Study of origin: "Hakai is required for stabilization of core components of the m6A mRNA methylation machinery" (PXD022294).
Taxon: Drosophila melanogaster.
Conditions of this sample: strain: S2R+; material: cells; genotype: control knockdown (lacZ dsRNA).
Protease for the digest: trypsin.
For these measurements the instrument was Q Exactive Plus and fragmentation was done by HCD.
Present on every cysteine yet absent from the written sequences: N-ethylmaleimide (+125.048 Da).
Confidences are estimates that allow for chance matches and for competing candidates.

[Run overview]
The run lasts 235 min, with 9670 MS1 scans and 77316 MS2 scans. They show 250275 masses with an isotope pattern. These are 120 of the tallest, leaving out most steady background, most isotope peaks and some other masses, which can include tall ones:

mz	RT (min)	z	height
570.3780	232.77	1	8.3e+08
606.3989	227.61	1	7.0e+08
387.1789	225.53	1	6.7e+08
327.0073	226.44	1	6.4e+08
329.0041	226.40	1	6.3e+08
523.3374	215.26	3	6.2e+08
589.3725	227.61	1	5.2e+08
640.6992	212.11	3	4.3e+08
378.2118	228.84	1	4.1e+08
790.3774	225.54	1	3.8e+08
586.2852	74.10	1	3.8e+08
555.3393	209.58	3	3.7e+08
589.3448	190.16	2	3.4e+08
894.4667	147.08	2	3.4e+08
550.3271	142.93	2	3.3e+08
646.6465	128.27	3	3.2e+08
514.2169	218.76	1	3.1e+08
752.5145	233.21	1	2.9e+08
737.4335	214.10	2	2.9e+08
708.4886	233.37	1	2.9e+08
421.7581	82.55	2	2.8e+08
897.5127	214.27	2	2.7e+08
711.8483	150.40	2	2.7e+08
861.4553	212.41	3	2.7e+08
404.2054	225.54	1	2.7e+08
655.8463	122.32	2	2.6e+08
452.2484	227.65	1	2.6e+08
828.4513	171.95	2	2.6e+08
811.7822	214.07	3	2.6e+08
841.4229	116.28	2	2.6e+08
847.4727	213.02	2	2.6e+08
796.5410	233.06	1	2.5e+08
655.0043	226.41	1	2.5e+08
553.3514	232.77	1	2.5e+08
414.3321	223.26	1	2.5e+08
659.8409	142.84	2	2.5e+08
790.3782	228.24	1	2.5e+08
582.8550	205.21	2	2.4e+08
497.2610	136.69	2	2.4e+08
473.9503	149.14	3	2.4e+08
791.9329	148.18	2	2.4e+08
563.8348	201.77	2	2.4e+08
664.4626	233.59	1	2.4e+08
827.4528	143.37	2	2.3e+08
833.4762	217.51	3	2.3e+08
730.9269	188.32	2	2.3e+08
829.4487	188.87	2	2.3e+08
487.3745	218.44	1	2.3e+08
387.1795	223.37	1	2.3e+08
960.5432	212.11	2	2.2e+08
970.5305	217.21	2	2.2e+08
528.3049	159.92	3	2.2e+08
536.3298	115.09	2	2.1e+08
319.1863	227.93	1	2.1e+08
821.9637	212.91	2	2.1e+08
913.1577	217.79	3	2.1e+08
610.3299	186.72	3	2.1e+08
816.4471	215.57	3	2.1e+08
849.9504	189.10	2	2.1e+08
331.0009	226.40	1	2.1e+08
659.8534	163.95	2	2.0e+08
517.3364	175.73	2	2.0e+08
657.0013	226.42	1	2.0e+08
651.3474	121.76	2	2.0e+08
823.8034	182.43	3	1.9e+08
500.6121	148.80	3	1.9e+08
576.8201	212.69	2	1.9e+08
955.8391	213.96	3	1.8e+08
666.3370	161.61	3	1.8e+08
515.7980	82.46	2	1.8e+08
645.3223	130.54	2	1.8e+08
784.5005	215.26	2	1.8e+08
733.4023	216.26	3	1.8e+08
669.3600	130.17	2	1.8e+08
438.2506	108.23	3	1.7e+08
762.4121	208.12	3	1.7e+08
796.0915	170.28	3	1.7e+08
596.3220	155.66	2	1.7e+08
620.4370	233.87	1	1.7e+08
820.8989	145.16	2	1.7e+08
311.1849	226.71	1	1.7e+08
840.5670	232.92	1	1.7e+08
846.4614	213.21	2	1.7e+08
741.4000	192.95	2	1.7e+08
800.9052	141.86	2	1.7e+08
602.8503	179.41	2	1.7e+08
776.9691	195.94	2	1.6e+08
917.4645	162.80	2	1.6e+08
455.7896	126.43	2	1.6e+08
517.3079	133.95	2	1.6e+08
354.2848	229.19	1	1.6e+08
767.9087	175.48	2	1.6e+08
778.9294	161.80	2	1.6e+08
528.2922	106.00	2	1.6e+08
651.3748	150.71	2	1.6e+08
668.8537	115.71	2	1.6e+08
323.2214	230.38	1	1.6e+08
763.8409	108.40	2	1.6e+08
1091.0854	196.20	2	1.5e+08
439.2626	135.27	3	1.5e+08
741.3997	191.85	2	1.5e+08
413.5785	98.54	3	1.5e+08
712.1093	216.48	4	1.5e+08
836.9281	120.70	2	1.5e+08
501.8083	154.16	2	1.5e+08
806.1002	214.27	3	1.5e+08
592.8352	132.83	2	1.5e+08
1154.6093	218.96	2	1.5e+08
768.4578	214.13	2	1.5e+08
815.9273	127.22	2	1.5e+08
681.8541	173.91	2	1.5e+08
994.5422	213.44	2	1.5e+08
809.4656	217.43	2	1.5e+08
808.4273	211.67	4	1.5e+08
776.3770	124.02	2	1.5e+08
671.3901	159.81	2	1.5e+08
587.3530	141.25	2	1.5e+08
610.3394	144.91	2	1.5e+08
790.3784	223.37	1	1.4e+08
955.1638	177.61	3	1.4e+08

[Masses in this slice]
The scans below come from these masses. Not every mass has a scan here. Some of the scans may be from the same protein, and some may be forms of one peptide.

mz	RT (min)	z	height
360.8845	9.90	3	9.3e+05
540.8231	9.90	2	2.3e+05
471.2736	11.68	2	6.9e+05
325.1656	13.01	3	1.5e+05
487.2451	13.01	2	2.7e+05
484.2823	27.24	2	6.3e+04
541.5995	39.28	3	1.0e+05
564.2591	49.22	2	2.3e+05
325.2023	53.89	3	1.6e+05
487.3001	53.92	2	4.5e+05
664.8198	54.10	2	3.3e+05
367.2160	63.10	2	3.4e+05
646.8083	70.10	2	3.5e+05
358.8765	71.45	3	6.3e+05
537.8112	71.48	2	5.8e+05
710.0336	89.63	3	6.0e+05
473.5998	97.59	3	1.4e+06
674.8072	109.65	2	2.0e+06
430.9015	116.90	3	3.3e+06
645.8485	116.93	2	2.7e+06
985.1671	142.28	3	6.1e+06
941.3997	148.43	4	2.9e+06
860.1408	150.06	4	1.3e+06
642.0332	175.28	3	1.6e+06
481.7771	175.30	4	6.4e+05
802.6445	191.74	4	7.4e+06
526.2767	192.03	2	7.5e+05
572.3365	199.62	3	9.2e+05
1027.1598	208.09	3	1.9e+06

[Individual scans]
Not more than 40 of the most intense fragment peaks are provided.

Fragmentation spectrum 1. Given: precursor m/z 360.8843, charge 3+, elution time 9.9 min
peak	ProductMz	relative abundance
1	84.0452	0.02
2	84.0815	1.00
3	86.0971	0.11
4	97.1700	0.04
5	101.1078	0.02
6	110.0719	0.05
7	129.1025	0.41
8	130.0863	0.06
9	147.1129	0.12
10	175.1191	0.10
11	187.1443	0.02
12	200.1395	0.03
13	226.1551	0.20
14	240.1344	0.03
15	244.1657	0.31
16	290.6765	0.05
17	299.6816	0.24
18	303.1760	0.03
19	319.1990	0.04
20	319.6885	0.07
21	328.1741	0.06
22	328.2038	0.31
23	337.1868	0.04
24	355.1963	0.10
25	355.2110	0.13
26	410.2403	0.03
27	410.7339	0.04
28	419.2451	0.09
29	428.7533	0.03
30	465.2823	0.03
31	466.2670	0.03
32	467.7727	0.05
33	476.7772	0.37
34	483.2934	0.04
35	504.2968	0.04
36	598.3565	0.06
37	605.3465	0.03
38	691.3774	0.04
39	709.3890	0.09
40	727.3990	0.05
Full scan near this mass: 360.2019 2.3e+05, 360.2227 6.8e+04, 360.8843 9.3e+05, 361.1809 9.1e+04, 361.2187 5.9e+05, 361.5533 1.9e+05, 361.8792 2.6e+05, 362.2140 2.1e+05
Peak assignments: 147.1129 y1 +K | 244.1657 y2 +P | 598.3565 y5 +PKE | 299.6816 y5++ | 727.3990 y6 +E | 476.7772 y8++ +PK | 226.1551 b2 +KP | 483.2934 b4 +KE | 290.6765 b5++ +P | 419.2451 b7++ +KE | 467.7727 b8++ +P | 129.1025 y1-H2O | 130.0863 y1-NH3 | 355.1963 y3-H2O | 709.3890 y6-H2O | 465.2823 b4-H2O | 466.2670 b4-NH3 | 410.2403 b7-H2O++ | 410.7339 b7-NH3++ | 101.1078 a1 | 355.2110 p-NH3+++ | 84.0452 immonium E-H2O | 84.0815 immonium K-NH3
Proposed peptides:
  KPKEPKEPK 99%

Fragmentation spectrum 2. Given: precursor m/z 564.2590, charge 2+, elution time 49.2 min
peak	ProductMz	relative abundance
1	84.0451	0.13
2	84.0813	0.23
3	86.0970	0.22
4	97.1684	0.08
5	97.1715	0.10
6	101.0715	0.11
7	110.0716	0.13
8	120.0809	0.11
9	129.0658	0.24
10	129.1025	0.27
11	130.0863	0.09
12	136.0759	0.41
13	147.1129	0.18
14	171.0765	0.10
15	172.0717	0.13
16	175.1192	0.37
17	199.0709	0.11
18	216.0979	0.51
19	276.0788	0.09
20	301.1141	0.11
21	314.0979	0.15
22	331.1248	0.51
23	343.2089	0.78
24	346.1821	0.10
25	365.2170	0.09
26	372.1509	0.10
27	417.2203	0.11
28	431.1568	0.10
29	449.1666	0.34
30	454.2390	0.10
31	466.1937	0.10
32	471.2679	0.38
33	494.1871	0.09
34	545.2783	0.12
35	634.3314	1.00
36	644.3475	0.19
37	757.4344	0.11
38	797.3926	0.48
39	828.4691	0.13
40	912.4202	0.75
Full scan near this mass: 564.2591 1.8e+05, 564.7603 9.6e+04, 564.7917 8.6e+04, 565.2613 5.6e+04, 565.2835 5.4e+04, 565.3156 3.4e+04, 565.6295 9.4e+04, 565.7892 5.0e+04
Peak assignments: 175.1192 y1 +R | 343.2089 y3 +PA | 471.2679 y4 +Q | 634.3314 y5 +Y | 797.3926 y6 +Y | 912.4202 y7 +D | 216.0979 b2 +TN | 331.1248 b3 +D | 494.1871 b4 +Y | 454.2390 y4-NH3 | 199.0709 b2-NH3 | 314.0979 b3-NH3 | 466.1937 a4 | 84.0451 immonium Q-NH3 | 101.0715 immonium Q | 136.0759 immonium Y
Proposed peptides:
  TNDYYQPAR 99%

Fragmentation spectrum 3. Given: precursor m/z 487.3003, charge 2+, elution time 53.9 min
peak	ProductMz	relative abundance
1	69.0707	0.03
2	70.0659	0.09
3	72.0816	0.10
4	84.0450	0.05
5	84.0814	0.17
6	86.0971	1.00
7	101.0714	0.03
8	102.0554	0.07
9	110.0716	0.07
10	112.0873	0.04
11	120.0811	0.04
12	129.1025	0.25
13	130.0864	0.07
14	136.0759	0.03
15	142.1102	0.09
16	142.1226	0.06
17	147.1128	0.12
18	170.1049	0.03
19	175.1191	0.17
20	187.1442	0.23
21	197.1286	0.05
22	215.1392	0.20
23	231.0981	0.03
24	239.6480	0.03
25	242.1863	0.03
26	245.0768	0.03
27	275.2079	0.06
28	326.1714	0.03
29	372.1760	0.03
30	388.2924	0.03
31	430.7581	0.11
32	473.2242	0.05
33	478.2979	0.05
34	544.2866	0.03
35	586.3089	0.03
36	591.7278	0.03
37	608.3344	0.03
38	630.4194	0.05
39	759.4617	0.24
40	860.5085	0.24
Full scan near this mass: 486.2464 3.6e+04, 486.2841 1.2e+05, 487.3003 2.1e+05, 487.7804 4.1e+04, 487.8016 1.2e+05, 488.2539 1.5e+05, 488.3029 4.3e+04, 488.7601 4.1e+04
Peak assignments: 147.1128 y1 +K | 275.2079 y2 +K | 388.2924 y3 +I | 630.4194 y5 +EI | 759.4617 y6 +E | 860.5085 y7 +T | 430.7581 y7++ | 215.1392 b2 +IT | 473.2242 b4 +EE | 586.3089 b5 +I | 129.1025 y1-H2O | 130.0864 y1-NH3 | 197.1286 b2-H2O | 326.1714 b3-H2O | 187.1442 a2 | 478.2979 p-H2O++ | 231.0981 int TE | 242.1863 int IK | 372.1760 int EEI | 84.0450 immonium E-H2O | 84.0814 immonium K-NH3 | 86.0971 immonium L/I | 102.0554 immonium E
Proposed peptides:
  ITEEIIKK 99%

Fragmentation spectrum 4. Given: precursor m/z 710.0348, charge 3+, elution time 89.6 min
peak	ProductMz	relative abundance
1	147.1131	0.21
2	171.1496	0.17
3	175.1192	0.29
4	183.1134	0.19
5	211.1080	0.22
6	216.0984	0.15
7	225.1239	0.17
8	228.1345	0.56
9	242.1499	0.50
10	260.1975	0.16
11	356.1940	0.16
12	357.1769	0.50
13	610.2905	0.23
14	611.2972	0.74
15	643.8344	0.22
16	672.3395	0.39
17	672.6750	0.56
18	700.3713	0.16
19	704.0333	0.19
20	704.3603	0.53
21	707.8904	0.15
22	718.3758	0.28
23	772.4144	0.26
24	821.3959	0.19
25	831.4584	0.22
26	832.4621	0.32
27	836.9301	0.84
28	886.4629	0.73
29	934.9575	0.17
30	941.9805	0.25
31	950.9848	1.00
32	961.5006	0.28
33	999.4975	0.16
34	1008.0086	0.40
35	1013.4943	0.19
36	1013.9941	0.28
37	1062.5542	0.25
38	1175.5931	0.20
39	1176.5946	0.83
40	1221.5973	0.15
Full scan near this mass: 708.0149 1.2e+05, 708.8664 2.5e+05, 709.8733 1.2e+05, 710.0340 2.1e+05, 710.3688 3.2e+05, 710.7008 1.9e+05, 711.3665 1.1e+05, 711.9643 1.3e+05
Peak assignments: 147.1131 y1 +K | 260.1975 y2 +L | 643.8344 y11++ | 707.8904 y12++ +K | 772.4144 y13++ +E | 836.9301 y14++ +E | 886.4629 y15++ +V | 950.9848 y16++ +E | 1008.0086 y17++ +N | 672.3395 y17+++ | 228.1345 b2 +LN | 357.1769 b3 +E | 821.3959 b14++ | 934.9575 b16++ +IN | 941.9805 y16-H2O++ | 999.4975 y17-NH3++ | 211.1080 b2-NH3 | 704.0333 p-H2O+++ | 704.3603 p-NH3+++ | 672.6750 y17+++ isotope
Proposed peptides:
  LNEVEEKERAEEQGINLK 99%
Likely interfering peptide: LQNTELSGELNAK (2+, m/z 708.87): 242.1499 b2 | 356.1940 b3 | 718.3758 y7 | 831.4584 y8 | 1175.5931 y11

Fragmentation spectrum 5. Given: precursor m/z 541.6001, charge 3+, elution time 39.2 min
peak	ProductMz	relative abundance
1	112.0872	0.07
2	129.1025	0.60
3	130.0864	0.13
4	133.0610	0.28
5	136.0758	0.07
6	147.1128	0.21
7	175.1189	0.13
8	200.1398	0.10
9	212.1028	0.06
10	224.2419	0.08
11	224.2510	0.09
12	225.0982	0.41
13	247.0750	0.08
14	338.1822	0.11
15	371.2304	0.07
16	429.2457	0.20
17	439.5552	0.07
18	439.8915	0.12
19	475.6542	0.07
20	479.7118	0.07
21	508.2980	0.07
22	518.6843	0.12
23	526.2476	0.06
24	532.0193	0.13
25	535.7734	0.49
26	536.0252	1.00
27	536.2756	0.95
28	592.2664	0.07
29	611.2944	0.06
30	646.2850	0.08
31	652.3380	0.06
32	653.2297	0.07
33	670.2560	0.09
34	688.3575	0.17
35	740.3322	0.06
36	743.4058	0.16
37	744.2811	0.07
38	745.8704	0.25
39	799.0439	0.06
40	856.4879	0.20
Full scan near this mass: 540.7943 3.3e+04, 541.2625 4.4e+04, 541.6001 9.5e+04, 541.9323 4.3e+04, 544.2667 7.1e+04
Peak assignments: 133.0610 y1 +N | 670.2560 y6 | 371.2304 b3 +LKE | 688.3575 b12++ | 745.8704 b13++ +D | 653.2297 y6-NH3
Proposed peptides:
  LKELQQNVNHNGDN 70%

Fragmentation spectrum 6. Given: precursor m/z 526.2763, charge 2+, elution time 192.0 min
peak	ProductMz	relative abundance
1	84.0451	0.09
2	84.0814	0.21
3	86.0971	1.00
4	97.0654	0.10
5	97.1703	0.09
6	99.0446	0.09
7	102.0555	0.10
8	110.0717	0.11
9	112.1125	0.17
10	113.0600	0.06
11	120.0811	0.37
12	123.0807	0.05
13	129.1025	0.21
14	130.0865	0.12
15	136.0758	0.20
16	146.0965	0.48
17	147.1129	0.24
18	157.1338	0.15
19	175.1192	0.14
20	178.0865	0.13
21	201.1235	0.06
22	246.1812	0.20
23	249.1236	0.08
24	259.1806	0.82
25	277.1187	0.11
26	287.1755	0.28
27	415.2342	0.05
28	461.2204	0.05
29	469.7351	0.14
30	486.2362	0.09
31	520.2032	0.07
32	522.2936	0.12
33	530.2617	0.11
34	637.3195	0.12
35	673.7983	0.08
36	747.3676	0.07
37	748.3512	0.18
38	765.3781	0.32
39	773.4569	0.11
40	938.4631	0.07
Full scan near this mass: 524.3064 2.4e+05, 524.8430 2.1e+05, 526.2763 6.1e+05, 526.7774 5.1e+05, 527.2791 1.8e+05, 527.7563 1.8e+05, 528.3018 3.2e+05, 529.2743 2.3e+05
Peak assignments: none made
Proposed peptides: no peptide assigned

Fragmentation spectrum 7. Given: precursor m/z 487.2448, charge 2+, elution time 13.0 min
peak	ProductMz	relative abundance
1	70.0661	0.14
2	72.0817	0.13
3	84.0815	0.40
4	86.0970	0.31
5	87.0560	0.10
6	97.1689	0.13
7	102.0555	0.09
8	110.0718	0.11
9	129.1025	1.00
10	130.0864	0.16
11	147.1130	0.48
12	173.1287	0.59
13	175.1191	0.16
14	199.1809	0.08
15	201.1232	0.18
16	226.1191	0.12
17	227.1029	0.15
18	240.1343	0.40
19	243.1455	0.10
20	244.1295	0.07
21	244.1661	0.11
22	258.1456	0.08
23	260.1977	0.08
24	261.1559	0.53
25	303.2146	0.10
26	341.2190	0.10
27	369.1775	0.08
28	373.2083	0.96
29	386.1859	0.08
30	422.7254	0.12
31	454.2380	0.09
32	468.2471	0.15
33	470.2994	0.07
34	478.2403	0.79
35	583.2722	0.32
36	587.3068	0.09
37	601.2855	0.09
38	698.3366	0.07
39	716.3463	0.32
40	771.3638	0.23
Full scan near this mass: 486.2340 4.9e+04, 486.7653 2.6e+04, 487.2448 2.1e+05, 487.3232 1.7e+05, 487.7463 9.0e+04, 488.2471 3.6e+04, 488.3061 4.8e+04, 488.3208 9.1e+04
Peak assignments: 147.1130 y1 +K | 373.2083 y3 +PE | 587.3068 y5 +VD | 716.3463 y6 +E | 422.7254 y7++ +K | 258.1456 b2 +EK | 601.2855 b5 +EVD | 698.3366 b6 +P | 129.1025 y1-H2O | 130.0864 y1-NH3 | 240.1343 b2-H2O | 369.1775 b3-H2O | 468.2471 b4-H2O | 583.2722 b5-H2O | 102.0555 a1 | 478.2403 p-H2O++ | 227.1029 int PE | 70.0661 immonium P | 72.0817 immonium V | 84.0815 immonium K-NH3
Proposed peptides:
  EKEVDPEK 99%

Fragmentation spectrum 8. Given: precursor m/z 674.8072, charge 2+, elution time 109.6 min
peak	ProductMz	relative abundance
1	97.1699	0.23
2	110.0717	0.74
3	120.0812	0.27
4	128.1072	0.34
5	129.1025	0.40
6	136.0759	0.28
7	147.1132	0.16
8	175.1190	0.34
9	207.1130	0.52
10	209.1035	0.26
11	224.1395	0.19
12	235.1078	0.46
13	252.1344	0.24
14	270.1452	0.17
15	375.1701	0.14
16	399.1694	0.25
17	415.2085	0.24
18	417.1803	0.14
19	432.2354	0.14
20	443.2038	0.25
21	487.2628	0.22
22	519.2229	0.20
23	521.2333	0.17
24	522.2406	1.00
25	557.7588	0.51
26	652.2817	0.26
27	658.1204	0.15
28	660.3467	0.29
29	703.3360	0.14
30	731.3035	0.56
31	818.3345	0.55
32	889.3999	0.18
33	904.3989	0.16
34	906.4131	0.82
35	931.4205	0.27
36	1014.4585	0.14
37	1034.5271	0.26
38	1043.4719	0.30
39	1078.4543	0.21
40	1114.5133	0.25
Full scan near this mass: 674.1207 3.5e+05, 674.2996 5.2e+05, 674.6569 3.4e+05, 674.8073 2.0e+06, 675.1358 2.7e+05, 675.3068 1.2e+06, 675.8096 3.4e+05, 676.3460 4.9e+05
Peak assignments: none made
Proposed peptides: none found

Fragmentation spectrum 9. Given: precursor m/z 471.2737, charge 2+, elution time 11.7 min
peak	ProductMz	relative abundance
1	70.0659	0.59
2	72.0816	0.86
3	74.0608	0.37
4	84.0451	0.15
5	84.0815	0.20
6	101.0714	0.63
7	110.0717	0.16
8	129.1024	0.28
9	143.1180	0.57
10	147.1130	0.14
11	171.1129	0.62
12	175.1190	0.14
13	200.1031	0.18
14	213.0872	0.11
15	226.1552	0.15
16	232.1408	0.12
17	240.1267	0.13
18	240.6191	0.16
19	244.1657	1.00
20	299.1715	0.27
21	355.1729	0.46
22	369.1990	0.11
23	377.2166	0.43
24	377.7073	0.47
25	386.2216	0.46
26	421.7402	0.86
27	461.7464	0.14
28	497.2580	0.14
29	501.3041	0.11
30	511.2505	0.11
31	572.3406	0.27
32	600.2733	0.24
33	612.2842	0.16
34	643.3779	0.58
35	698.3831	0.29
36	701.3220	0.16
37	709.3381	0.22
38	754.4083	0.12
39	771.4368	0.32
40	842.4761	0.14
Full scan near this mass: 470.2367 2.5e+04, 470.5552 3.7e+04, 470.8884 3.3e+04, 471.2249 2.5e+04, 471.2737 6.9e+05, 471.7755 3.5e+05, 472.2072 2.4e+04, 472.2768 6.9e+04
Peak assignments: 147.1130 y1 +K | 244.1657 y2 +P | 501.3041 y4 +KE | 572.3406 y5 +A | 643.3779 y6 +A | 771.4368 y7 +Q | 386.2216 y7++ | 842.4761 y8 +A | 421.7402 y8++ | 171.1129 b2 +VA | 299.1715 b3 +Q | 698.3831 b7 | 129.1024 y1-H2O | 226.1552 y2-H2O | 754.4083 y7-NH3 | 377.2166 y7-H2O++ | 377.7073 y7-NH3++ | 143.1180 a2 | 200.1031 int AQ | 70.0659 immonium P | 72.0816 immonium V | 84.0451 immonium E-H2O | 84.0815 immonium K-NH3 | 101.0714 immonium Q
Proposed peptides:
  VAQAAKEPK 99%
Likely interfering peptide: QRADETPDQHGR (3+, m/z 470.56): 175.1190 y1 | 232.1408 y2 | 369.1990 y3 | 497.2580 y4 | 600.2733 b5 | 612.2842 y5 | 701.3220 b6 | 709.3381 y6

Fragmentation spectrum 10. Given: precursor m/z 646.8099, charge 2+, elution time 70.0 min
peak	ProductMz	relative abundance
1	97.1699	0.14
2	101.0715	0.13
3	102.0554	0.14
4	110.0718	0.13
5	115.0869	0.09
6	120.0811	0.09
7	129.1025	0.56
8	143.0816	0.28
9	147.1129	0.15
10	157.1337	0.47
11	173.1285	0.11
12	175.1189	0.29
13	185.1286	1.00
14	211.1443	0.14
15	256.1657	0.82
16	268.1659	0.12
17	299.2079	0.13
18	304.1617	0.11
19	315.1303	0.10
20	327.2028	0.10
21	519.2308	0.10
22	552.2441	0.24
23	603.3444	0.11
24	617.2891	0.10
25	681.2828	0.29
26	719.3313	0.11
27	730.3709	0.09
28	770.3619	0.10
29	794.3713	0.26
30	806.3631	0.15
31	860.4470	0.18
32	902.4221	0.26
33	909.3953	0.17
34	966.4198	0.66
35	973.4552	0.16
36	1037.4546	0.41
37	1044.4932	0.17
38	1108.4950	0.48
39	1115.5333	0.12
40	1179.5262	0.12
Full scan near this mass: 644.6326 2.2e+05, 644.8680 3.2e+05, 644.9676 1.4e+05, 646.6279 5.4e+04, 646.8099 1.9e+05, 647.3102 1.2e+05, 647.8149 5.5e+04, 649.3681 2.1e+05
Peak assignments: 147.1129 y1 +K | 966.4198 y9 | 1037.4546 y10 +A | 519.2308 y10++ | 1108.4950 y11 +A | 185.1286 b2 +AI | 256.1657 b3 +A | 327.2028 b4 +A | 129.1025 y1-H2O | 157.1337 a2 | 299.2079 a4 | 115.0869 int AA-CO | 143.0816 int AA
Proposed peptides:
  AIAASSCSATSAK 70%

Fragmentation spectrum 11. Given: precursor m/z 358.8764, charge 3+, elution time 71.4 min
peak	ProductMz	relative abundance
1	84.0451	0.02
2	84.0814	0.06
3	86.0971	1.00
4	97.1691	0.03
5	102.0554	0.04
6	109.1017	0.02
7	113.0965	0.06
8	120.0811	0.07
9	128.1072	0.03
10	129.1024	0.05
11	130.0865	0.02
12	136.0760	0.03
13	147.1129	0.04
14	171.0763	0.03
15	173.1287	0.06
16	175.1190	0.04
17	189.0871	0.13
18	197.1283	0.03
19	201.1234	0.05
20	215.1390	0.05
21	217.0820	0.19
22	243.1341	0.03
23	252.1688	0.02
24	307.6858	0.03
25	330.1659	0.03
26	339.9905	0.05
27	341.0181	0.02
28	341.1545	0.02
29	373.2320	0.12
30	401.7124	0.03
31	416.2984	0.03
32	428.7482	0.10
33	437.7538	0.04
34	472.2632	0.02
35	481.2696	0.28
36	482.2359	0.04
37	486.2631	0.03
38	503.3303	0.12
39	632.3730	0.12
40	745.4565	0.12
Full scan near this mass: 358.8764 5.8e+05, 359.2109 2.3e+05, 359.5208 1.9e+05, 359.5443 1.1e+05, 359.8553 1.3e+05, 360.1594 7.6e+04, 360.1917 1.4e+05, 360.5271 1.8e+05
Peak assignments: 147.1129 y1 +K | 416.2984 y3 +LR | 503.3303 y4 +S | 252.1688 y4++ | 632.3730 y5 +E | 745.4565 y6 +L | 373.2320 y6++ | 437.7538 y7++ +E | 481.2696 y8++ +S | 201.1234 b2 +LS | 330.1659 b3 +E | 129.1024 y1-H2O | 130.0865 y1-NH3 | 307.6858 y5-H2O++ | 428.7482 y7-H2O++ | 472.2632 y8-H2O++ | 173.1287 a2 | 189.0871 int SE-CO | 215.1390 int EL-CO | 217.0820 int SE | 243.1341 int EL | 84.0451 immonium E-H2O | 84.0814 immonium K-NH3 | 86.0971 immonium L/I | 102.0554 immonium E
Proposed peptides:
  LSELESLRK 99%

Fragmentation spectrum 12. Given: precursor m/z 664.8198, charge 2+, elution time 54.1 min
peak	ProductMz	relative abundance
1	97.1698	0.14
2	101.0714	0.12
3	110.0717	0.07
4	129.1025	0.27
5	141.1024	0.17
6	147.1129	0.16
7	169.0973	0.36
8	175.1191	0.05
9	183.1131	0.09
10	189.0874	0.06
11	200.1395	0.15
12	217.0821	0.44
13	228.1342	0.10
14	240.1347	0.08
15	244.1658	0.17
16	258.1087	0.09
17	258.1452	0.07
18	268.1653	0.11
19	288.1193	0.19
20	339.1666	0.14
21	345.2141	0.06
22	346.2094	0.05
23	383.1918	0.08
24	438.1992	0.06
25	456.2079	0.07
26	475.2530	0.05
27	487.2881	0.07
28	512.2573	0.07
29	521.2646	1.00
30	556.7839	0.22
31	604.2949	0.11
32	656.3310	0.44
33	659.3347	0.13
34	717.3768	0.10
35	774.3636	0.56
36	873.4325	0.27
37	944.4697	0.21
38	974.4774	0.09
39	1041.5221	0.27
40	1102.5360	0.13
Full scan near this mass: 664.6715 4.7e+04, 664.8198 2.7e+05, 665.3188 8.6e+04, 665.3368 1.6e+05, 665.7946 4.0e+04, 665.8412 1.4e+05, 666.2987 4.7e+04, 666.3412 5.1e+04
Peak assignments: 147.1129 y1 +K | 244.1658 y2 +P | 1041.5221 y10 | 521.2646 y10++ | 556.7839 y11++ +A | 217.0821 b2 +SE | 288.1193 b3 +A | 129.1025 y1-H2O | 512.2573 y10-H2O++ | 189.0874 a2 | 101.0714 immonium Q
Proposed peptides:
  SEATSPEQPASPK 35%

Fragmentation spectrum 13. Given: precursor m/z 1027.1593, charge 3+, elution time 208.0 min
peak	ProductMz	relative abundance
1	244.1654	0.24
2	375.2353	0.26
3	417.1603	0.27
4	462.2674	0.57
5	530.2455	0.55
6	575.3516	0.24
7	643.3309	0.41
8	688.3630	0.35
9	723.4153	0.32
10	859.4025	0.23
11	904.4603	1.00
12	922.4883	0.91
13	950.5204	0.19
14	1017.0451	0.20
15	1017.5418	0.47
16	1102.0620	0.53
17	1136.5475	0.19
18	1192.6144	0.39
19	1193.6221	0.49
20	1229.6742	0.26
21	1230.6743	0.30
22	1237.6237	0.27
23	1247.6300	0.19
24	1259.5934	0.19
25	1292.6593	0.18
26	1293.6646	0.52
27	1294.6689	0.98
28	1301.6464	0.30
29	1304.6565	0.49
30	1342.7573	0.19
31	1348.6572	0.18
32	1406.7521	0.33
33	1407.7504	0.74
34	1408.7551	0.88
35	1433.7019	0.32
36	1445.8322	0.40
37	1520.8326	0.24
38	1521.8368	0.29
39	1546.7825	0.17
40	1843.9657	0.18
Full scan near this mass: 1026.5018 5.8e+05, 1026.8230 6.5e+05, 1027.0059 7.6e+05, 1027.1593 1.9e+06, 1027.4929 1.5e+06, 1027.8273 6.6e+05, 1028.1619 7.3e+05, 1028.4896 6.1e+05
Peak assignments: 1445.8322 y12 | 723.4153 y12++ | 1843.9657 y16 | 922.4883 y16++ | 1102.0620 y19++ +FPD | 1237.6237 y22++ +GDV | 1301.6464 y24++ +GA
Proposed peptides:
  SM[+15.9949]GGGAGAGDVFPDPDGEPVEFKITEEIIK as its M+1 isotope 60%

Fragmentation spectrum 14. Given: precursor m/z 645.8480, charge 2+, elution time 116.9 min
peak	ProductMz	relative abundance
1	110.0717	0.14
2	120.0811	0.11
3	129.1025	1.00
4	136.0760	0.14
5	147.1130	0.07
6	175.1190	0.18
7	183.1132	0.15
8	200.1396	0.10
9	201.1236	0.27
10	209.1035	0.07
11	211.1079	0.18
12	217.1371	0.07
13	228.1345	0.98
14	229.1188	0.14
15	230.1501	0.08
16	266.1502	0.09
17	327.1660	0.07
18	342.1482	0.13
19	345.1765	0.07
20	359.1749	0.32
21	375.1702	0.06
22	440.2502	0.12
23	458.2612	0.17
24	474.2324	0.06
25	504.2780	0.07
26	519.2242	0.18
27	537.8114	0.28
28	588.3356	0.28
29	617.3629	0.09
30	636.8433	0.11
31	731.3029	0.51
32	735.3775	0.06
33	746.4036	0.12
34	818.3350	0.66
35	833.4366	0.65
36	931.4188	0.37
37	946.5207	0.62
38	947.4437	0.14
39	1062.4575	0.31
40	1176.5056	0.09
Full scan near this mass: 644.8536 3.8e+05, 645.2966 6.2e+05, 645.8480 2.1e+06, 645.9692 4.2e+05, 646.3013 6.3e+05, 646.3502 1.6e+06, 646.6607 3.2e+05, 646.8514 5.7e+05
Peak assignments: 175.1190 y1 +R | 504.2780 y4 +ESL | 617.3629 y5 +L | 746.4036 y6 +E | 833.4366 y7 +S | 946.5207 y8 +L | 537.8114 y9++ +K | 588.3356 y10++ +T | 345.1765 b3 +DTK | 458.2612 b4 +L | 327.1660 b3-H2O | 440.2502 b4-H2O | 636.8433 p-H2O++
Proposed peptides:
  DTKLSELESLR 99%
Likely interfering peptide: LNMLSPDGSCK (2+, m/z 645.30): 147.1130 y1 | 228.1345 b2 | 359.1749 b3 | 375.1702 y2 | 519.2242 y4 | 731.3029 y6 | 818.3350 y7 | 931.4188 y8 | 1062.4575 y9 | 1176.5056 y10

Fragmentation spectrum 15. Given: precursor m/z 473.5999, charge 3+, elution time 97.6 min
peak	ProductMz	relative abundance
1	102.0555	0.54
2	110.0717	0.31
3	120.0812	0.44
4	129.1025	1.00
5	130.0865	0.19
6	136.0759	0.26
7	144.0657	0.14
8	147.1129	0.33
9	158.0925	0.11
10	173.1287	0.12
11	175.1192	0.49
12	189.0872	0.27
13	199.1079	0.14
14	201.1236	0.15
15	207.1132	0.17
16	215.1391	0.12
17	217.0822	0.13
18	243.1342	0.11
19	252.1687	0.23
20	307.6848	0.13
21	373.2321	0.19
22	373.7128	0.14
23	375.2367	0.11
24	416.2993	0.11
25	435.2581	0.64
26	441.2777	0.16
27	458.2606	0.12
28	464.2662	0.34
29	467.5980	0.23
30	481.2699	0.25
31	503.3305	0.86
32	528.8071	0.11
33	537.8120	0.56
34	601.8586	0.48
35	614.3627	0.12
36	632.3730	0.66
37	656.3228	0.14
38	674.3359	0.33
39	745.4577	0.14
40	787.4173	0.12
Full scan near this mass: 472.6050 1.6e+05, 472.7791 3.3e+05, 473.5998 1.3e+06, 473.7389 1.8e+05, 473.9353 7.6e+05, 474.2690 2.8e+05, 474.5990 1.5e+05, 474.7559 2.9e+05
Relative to scan 14, this peptide measures about 128.10 Da heavier. Shared peaks include that scan's b4. Shifted by that mass, divided by the ion's charge: scan 14's y4 to 632.3730 (y5 here), y5 to 745.4577 (y6 here), y9++ to 601.8586 (y10++ here).
Peak assignments: 147.1129 y1 +K | 416.2993 y3 +LR | 503.3305 y4 +S | 252.1687 y4++ | 632.3730 y5 +E | 745.4577 y6 +L | 373.2321 y6++ | 481.2699 y8++ +SE | 537.8120 y9++ +L | 601.8586 y10++ +K | 435.2581 y11+++ +T | 217.0822 b2 +DT | 458.2606 b4 +KL | 674.3359 b6 +SE | 787.4173 b7 +L | 129.1025 y1-H2O | 130.0865 y1-NH3 | 614.3627 y5-H2O | 307.6848 y5-H2O++ | 528.8071 y9-H2O++ | 656.3228 b6-H2O | 189.0872 a2 | 467.5980 p-H2O+++ | 173.1287 int LS-CO | 201.1236 int LS | 215.1391 int EL-CO | 243.1342 int EL | 102.0555 immonium E
Proposed peptides:
  DTKLSELESLRK 99%

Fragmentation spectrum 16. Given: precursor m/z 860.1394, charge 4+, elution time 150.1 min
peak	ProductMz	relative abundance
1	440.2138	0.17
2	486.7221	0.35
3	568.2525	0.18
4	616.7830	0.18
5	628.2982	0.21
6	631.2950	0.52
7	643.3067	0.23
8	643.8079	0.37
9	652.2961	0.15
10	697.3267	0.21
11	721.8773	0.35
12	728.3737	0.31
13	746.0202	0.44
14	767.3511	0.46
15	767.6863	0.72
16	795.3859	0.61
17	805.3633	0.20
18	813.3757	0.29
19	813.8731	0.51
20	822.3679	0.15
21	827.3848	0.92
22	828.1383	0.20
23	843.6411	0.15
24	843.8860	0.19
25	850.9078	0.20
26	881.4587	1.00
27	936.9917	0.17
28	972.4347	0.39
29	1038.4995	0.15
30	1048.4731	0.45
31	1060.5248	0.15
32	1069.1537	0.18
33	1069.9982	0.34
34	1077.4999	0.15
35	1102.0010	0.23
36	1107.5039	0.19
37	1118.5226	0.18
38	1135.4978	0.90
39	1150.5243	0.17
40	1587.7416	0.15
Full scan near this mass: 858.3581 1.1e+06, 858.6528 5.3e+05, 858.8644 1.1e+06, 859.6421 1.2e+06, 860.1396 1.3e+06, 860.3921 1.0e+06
Peak assignments: none made
Proposed peptides: none found

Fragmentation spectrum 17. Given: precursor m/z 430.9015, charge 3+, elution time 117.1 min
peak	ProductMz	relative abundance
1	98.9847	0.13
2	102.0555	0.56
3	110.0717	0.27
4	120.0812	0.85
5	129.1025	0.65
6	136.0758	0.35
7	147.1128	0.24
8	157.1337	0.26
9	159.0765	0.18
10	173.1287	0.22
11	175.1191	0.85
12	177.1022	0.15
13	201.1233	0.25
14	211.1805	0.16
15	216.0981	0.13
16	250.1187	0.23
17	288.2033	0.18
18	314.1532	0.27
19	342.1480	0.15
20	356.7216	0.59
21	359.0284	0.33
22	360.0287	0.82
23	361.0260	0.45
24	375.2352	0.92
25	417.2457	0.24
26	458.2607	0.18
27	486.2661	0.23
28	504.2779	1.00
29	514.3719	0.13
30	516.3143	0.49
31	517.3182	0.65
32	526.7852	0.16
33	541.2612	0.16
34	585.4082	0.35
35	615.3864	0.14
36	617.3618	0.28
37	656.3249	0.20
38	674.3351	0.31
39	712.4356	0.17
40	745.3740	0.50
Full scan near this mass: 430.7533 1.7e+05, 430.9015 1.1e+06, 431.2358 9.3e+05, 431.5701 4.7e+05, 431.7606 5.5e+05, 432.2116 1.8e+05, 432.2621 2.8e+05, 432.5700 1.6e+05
Same neutral mass as scan 14, at another charge and at about the same time. Recurring here: that scan's b4, y1, y4 and y5.
Peak assignments: 175.1191 y1 +R | 288.2033 y2 +L | 375.2352 y3 +S | 504.2779 y4 +E | 617.3618 y5 +L | 458.2607 b4 | 674.3351 b6 +SE | 486.2661 y4-H2O | 656.3249 b6-H2O | 102.0555 immonium E
Proposed peptides:
  DTKLSELESLR 99%

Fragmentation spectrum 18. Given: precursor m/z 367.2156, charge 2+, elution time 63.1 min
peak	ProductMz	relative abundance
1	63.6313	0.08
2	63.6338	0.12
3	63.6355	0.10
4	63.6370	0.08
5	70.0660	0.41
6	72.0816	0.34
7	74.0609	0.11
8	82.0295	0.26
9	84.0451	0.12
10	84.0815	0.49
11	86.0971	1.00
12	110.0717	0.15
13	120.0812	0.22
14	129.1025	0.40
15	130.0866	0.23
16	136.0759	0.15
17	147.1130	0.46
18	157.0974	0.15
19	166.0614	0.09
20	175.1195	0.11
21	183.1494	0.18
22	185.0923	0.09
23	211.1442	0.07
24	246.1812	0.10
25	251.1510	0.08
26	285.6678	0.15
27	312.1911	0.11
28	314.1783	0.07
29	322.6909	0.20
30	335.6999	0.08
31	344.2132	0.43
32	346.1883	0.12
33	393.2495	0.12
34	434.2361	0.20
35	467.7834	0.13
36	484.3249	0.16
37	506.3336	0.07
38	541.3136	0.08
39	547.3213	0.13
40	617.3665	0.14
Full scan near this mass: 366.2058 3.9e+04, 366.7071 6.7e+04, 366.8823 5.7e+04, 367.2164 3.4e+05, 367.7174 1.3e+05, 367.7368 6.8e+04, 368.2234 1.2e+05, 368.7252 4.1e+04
Peak assignments: none made
Proposed peptides: not identified

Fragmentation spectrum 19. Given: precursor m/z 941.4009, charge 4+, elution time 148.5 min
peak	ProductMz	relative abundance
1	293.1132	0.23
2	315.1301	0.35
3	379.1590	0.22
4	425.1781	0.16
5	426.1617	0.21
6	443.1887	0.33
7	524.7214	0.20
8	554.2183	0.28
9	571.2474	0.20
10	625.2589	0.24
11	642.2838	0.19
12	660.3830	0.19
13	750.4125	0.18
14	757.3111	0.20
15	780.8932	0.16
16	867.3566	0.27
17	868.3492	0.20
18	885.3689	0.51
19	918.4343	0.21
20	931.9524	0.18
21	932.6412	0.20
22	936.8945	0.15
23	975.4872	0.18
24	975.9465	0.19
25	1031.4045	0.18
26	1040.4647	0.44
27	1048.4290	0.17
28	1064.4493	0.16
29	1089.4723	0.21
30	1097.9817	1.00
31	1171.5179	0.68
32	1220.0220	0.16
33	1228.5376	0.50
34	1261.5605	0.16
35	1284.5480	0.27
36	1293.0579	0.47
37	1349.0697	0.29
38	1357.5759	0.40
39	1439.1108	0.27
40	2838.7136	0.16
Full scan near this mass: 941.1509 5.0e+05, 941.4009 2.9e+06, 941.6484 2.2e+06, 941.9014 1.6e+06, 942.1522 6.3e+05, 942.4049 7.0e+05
Peak assignments: 660.3830 y5 | 975.4872 y8 +AED | 918.4343 y15++ | 975.9465 y16++ +D | 1040.4647 y17++ +E | 1097.9817 y18++ +D | 1171.5179 y19++ +F | 1228.5376 y20++ +N | 1293.0579 y21++ +E | 1357.5759 y22++ +E | 1439.1108 y23++ +Y | 1064.4493 y26+++ +ADQ | 315.1301 b3 +QEG | 443.1887 b4 +Q | 571.2474 b5 +Q | 642.2838 b6 +A | 757.3111 b7 +D | 885.3689 b8 +Q | 1048.4290 b9 +Y | 1089.4723 y18-NH3++ | 1220.0220 y20-NH3++ | 1284.5480 y21-NH3++ | 1349.0697 y22-NH3++ | 425.1781 b4-H2O | 426.1617 b4-NH3 | 554.2183 b5-NH3 | 625.2589 b6-NH3 | 867.3566 b8-H2O | 868.3492 b8-NH3 | 1031.4045 b9-NH3 | 936.8945 p-NH3++++ | 293.1132 int YE
Proposed peptides:
  QEGQQADQYEENFDEDM[+15.9949]EAERDLAEDAQWKK as its M+1 isotope 99%

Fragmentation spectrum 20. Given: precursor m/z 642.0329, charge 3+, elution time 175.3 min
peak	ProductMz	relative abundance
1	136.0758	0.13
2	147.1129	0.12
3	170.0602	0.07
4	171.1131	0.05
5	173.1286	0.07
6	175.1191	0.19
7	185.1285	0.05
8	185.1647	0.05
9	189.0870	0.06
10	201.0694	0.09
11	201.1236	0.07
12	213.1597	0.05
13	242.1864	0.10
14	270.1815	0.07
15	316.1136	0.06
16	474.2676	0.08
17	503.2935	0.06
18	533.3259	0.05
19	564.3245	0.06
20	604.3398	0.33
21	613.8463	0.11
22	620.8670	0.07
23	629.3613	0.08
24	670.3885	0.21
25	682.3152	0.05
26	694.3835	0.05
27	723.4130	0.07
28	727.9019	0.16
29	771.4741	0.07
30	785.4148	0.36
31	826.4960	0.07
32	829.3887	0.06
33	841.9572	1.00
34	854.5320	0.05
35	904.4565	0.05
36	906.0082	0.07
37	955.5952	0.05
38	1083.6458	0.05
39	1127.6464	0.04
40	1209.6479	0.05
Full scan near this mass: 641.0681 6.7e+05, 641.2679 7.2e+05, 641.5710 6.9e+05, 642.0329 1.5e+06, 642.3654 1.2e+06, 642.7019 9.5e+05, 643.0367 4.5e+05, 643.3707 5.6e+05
Peak assignments: 175.1191 y1 +R | 474.2676 y4 +IAD | 613.8463 y11++ | 670.3885 y12++ +L | 727.9019 y13++ +D | 785.4148 y14++ +D | 841.9572 y15++ +L | 906.0082 y16++ +K | 604.3398 y16+++ | 242.1864 b2 +IK | 1209.6479 y11-NH3 | 173.1286 int LS-CO | 185.1285 int IA | 201.1236 int LS
Proposed peptides:
  IKLDDLSAPLRIDIADR 99%
Likely interfering peptide: GGYKEFFESEM[+15.9949]IADALKGGSPALK (4+, m/z 641.07): 147.1129 y1 | 629.3613 y7 | 682.3152 b6 | 829.3887 b7 | 1127.6464 y12

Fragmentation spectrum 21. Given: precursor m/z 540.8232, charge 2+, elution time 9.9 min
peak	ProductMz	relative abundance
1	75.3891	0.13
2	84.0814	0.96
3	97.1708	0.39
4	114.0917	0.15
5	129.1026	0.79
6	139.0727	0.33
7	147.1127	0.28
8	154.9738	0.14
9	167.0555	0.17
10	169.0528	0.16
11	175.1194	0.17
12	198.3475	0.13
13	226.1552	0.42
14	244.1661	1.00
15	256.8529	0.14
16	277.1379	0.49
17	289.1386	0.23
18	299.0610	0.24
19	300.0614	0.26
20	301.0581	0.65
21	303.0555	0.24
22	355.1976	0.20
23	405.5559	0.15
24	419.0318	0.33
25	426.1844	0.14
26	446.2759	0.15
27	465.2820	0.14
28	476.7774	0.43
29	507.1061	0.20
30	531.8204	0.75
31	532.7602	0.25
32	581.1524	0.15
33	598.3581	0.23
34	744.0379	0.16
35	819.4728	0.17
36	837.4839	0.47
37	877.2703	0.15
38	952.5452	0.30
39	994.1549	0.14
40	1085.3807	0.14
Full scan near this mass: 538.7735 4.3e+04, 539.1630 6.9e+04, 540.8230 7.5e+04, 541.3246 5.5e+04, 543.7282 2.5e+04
The same neutral mass as scan 1, at another charge and at about the same time. Shared peaks include that scan's b2, y1, y2, y5 and y8++.
Peak assignments: 147.1127 y1 +K | 244.1661 y2 +P | 598.3581 y5 +PKE | 952.5452 y8 +PKE | 476.7774 y8++ | 226.1552 b2 +KP | 837.4839 b7 | 129.1026 y1-H2O | 355.1976 y3-H2O | 465.2820 b4-H2O | 819.4728 b7-H2O | 531.8204 p-H2O++ | 84.0814 immonium K-NH3
Proposed peptides:
  KPKEPKEPK 98%

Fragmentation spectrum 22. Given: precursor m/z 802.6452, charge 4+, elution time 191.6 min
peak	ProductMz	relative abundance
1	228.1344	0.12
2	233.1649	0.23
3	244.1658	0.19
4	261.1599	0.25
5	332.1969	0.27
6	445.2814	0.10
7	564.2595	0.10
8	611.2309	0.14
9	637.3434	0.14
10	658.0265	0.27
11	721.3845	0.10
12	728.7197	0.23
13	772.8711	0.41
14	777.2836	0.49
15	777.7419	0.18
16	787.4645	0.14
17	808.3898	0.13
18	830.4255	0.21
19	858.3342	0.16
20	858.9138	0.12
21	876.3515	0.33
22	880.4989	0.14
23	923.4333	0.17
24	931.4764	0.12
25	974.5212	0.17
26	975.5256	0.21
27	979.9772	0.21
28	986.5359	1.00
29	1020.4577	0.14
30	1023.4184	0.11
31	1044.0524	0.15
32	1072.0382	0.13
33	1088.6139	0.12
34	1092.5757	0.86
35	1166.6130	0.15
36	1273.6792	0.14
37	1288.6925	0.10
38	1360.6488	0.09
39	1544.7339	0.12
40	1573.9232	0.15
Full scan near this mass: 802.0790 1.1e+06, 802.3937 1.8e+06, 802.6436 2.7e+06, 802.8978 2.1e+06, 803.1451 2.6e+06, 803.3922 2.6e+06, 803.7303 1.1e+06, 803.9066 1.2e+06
Peak assignments: 1573.9232 y13 | 787.4645 y13++ | 880.4989 y15++ +GE | 986.5359 y17++ +PD | 658.0265 y17+++ | 1044.0524 y18++ +D | 1092.5757 y19++ +P | 728.7197 y19+++ | 777.7419 y20+++ +F | 777.2836 b10 | 876.3515 b11 +V | 1023.4184 b12 +F | 858.3342 b11-H2O | 611.2309 int PDPDGE
Proposed peptides:
  SM[+15.9949]GGGAGAGDVFPDPDGEPVEFKITEEIIKK as its M+1 isotope 60%

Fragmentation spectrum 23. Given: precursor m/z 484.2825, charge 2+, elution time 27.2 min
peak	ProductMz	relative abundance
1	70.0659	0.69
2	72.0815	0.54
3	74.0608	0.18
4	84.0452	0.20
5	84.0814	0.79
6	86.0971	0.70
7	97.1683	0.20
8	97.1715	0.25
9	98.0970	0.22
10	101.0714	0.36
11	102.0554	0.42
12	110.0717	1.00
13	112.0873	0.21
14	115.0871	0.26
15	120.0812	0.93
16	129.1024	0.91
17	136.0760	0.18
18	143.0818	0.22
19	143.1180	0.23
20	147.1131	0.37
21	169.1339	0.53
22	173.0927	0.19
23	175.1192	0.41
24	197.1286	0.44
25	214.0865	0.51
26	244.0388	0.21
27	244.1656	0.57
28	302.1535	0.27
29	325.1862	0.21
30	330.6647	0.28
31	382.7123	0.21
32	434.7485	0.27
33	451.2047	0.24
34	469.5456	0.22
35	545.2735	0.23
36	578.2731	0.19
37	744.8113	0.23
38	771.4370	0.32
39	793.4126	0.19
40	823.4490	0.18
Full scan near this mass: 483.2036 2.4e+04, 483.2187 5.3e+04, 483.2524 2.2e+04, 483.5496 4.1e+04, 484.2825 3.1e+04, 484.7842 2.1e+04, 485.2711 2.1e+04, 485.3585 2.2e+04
Peak assignments: 147.1131 y1 +K | 244.1656 y2 +P | 771.4370 y7 | 197.1286 b2 +[+26.0157]-VA | 325.1862 b3 +Q | 129.1024 y1-H2O | 98.0970 a1 | 169.1339 a2 | 70.0659 immonium P | 72.0815 immonium V | 84.0452 immonium E-H2O | 84.0814 immonium K-NH3 | 101.0714 immonium Q | 102.0554 immonium E
Proposed peptides:
  [+26.0157]-VAQAAKEPK 50%

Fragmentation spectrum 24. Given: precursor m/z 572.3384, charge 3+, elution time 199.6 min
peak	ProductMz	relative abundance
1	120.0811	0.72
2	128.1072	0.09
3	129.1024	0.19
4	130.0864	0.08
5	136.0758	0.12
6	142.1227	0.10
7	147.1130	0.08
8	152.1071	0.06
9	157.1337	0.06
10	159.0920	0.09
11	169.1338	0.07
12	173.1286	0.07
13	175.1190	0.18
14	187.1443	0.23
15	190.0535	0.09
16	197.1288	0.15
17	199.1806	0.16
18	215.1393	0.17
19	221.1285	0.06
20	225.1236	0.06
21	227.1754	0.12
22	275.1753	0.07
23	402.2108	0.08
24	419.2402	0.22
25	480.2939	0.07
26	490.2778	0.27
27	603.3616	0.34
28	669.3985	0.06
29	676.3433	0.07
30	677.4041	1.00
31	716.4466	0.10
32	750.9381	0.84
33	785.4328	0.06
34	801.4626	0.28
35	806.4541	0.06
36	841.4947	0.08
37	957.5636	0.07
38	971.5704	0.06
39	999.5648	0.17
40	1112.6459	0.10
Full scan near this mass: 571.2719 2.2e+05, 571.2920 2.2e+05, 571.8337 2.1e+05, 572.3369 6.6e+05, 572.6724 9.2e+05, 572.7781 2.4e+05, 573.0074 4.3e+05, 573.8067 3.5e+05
Peak assignments: 175.1190 y1 +R | 419.2402 y3 +PF | 490.2778 y4 +A | 603.3616 y5 +L | 716.4466 y6 +I | 677.4041 y12++ | 750.9381 y13++ +F | 801.4626 y14++ +T | 215.1393 b2 +LT | 999.5648 b9 | 1112.6459 b10 +I | 402.2108 y3-NH3 | 197.1288 b2-H2O | 187.1443 a2 | 971.5704 a9 | 199.1806 int II-CO | 227.1754 int II | 120.0811 immonium F
Proposed peptides:
  LTFPVRDGIILAPFR 99%

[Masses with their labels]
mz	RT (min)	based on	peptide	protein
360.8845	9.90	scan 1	KPKEPKEPK	Top2
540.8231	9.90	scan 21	KPKEPKEPK	Top2
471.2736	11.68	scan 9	VAQAAKEPK	Top2
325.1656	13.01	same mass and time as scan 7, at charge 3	EKEVDPEK	Top2
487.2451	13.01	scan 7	EKEVDPEK	Top2
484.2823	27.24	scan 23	[+26.0157]-VAQAAKEPK (only a guess)	Top2, if the peptide is right
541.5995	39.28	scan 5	LKELQQNVNHNGDN (uncertain)	eIF4H1, if the peptide is right
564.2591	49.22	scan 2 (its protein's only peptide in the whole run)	TNDYYQPAR	cher (rests on one peptide)
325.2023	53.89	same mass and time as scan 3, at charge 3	ITEEIIKK	Top2
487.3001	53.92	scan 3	ITEEIIKK	Top2
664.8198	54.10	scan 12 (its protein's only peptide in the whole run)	SEATSPEQPASPK (only a guess)	MIP14266p (Q86BI7), if the peptide is right (rests on one peptide)
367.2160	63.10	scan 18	not assigned	-
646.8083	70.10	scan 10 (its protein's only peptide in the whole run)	AIAASSCSATSAK (uncertain)	AT18730p (Q8MSM9), if the peptide is right (rests on one peptide)
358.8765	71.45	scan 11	LSELESLRK	Top2
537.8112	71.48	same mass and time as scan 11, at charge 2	LSELESLRK	Top2
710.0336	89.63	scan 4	LNEVEEKERAEEQGINLK	Top2
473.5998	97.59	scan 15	DTKLSELESLRK	Top2
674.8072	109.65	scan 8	not assigned	-
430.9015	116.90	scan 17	DTKLSELESLR	Top2
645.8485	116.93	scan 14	DTKLSELESLR	Top2
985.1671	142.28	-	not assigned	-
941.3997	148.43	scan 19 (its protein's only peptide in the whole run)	QEGQQADQYEENFDEDM[+15.9949]EAERDLAEDAQWKK as its M+1 isotope	cher (rests on one peptide)
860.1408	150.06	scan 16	not assigned	-
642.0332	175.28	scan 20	IKLDDLSAPLRIDIADR	eIF4H1
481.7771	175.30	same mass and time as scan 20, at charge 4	IKLDDLSAPLRIDIADR	eIF4H1
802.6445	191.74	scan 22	SM[+15.9949]GGGAGAGDVFPDPDGEPVEFKITEEIIKK as its M+1 isotope (uncertain)	Top2, if the peptide is right
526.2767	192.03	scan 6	not assigned	-
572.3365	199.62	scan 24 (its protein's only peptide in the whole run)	LTFPVRDGIILAPFR	tna (rests on one peptide)
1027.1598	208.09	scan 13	SM[+15.9949]GGGAGAGDVFPDPDGEPVEFKITEEIIK as its M+1 isotope (uncertain)	Top2, if the peptide is right

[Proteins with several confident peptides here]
- Scans 1, 3, 4, 7, 9, 11, 14, 15, 17 and 21: 8 peptides of DNA topoisomerase 2 (Top2, P15348). These scans cover residues 1105-1112, 1147-1158, 1176-1193, 1236-1243 and 1250-1267 of its 1447 residues. Scans 13, 22 and 23 may belong here too.
- Scans 2 and 19: 2 peptides of Cheerio, isoform O (cher, A0A0B4KHN1). These scans cover residues 149-188 of its 2577 residues.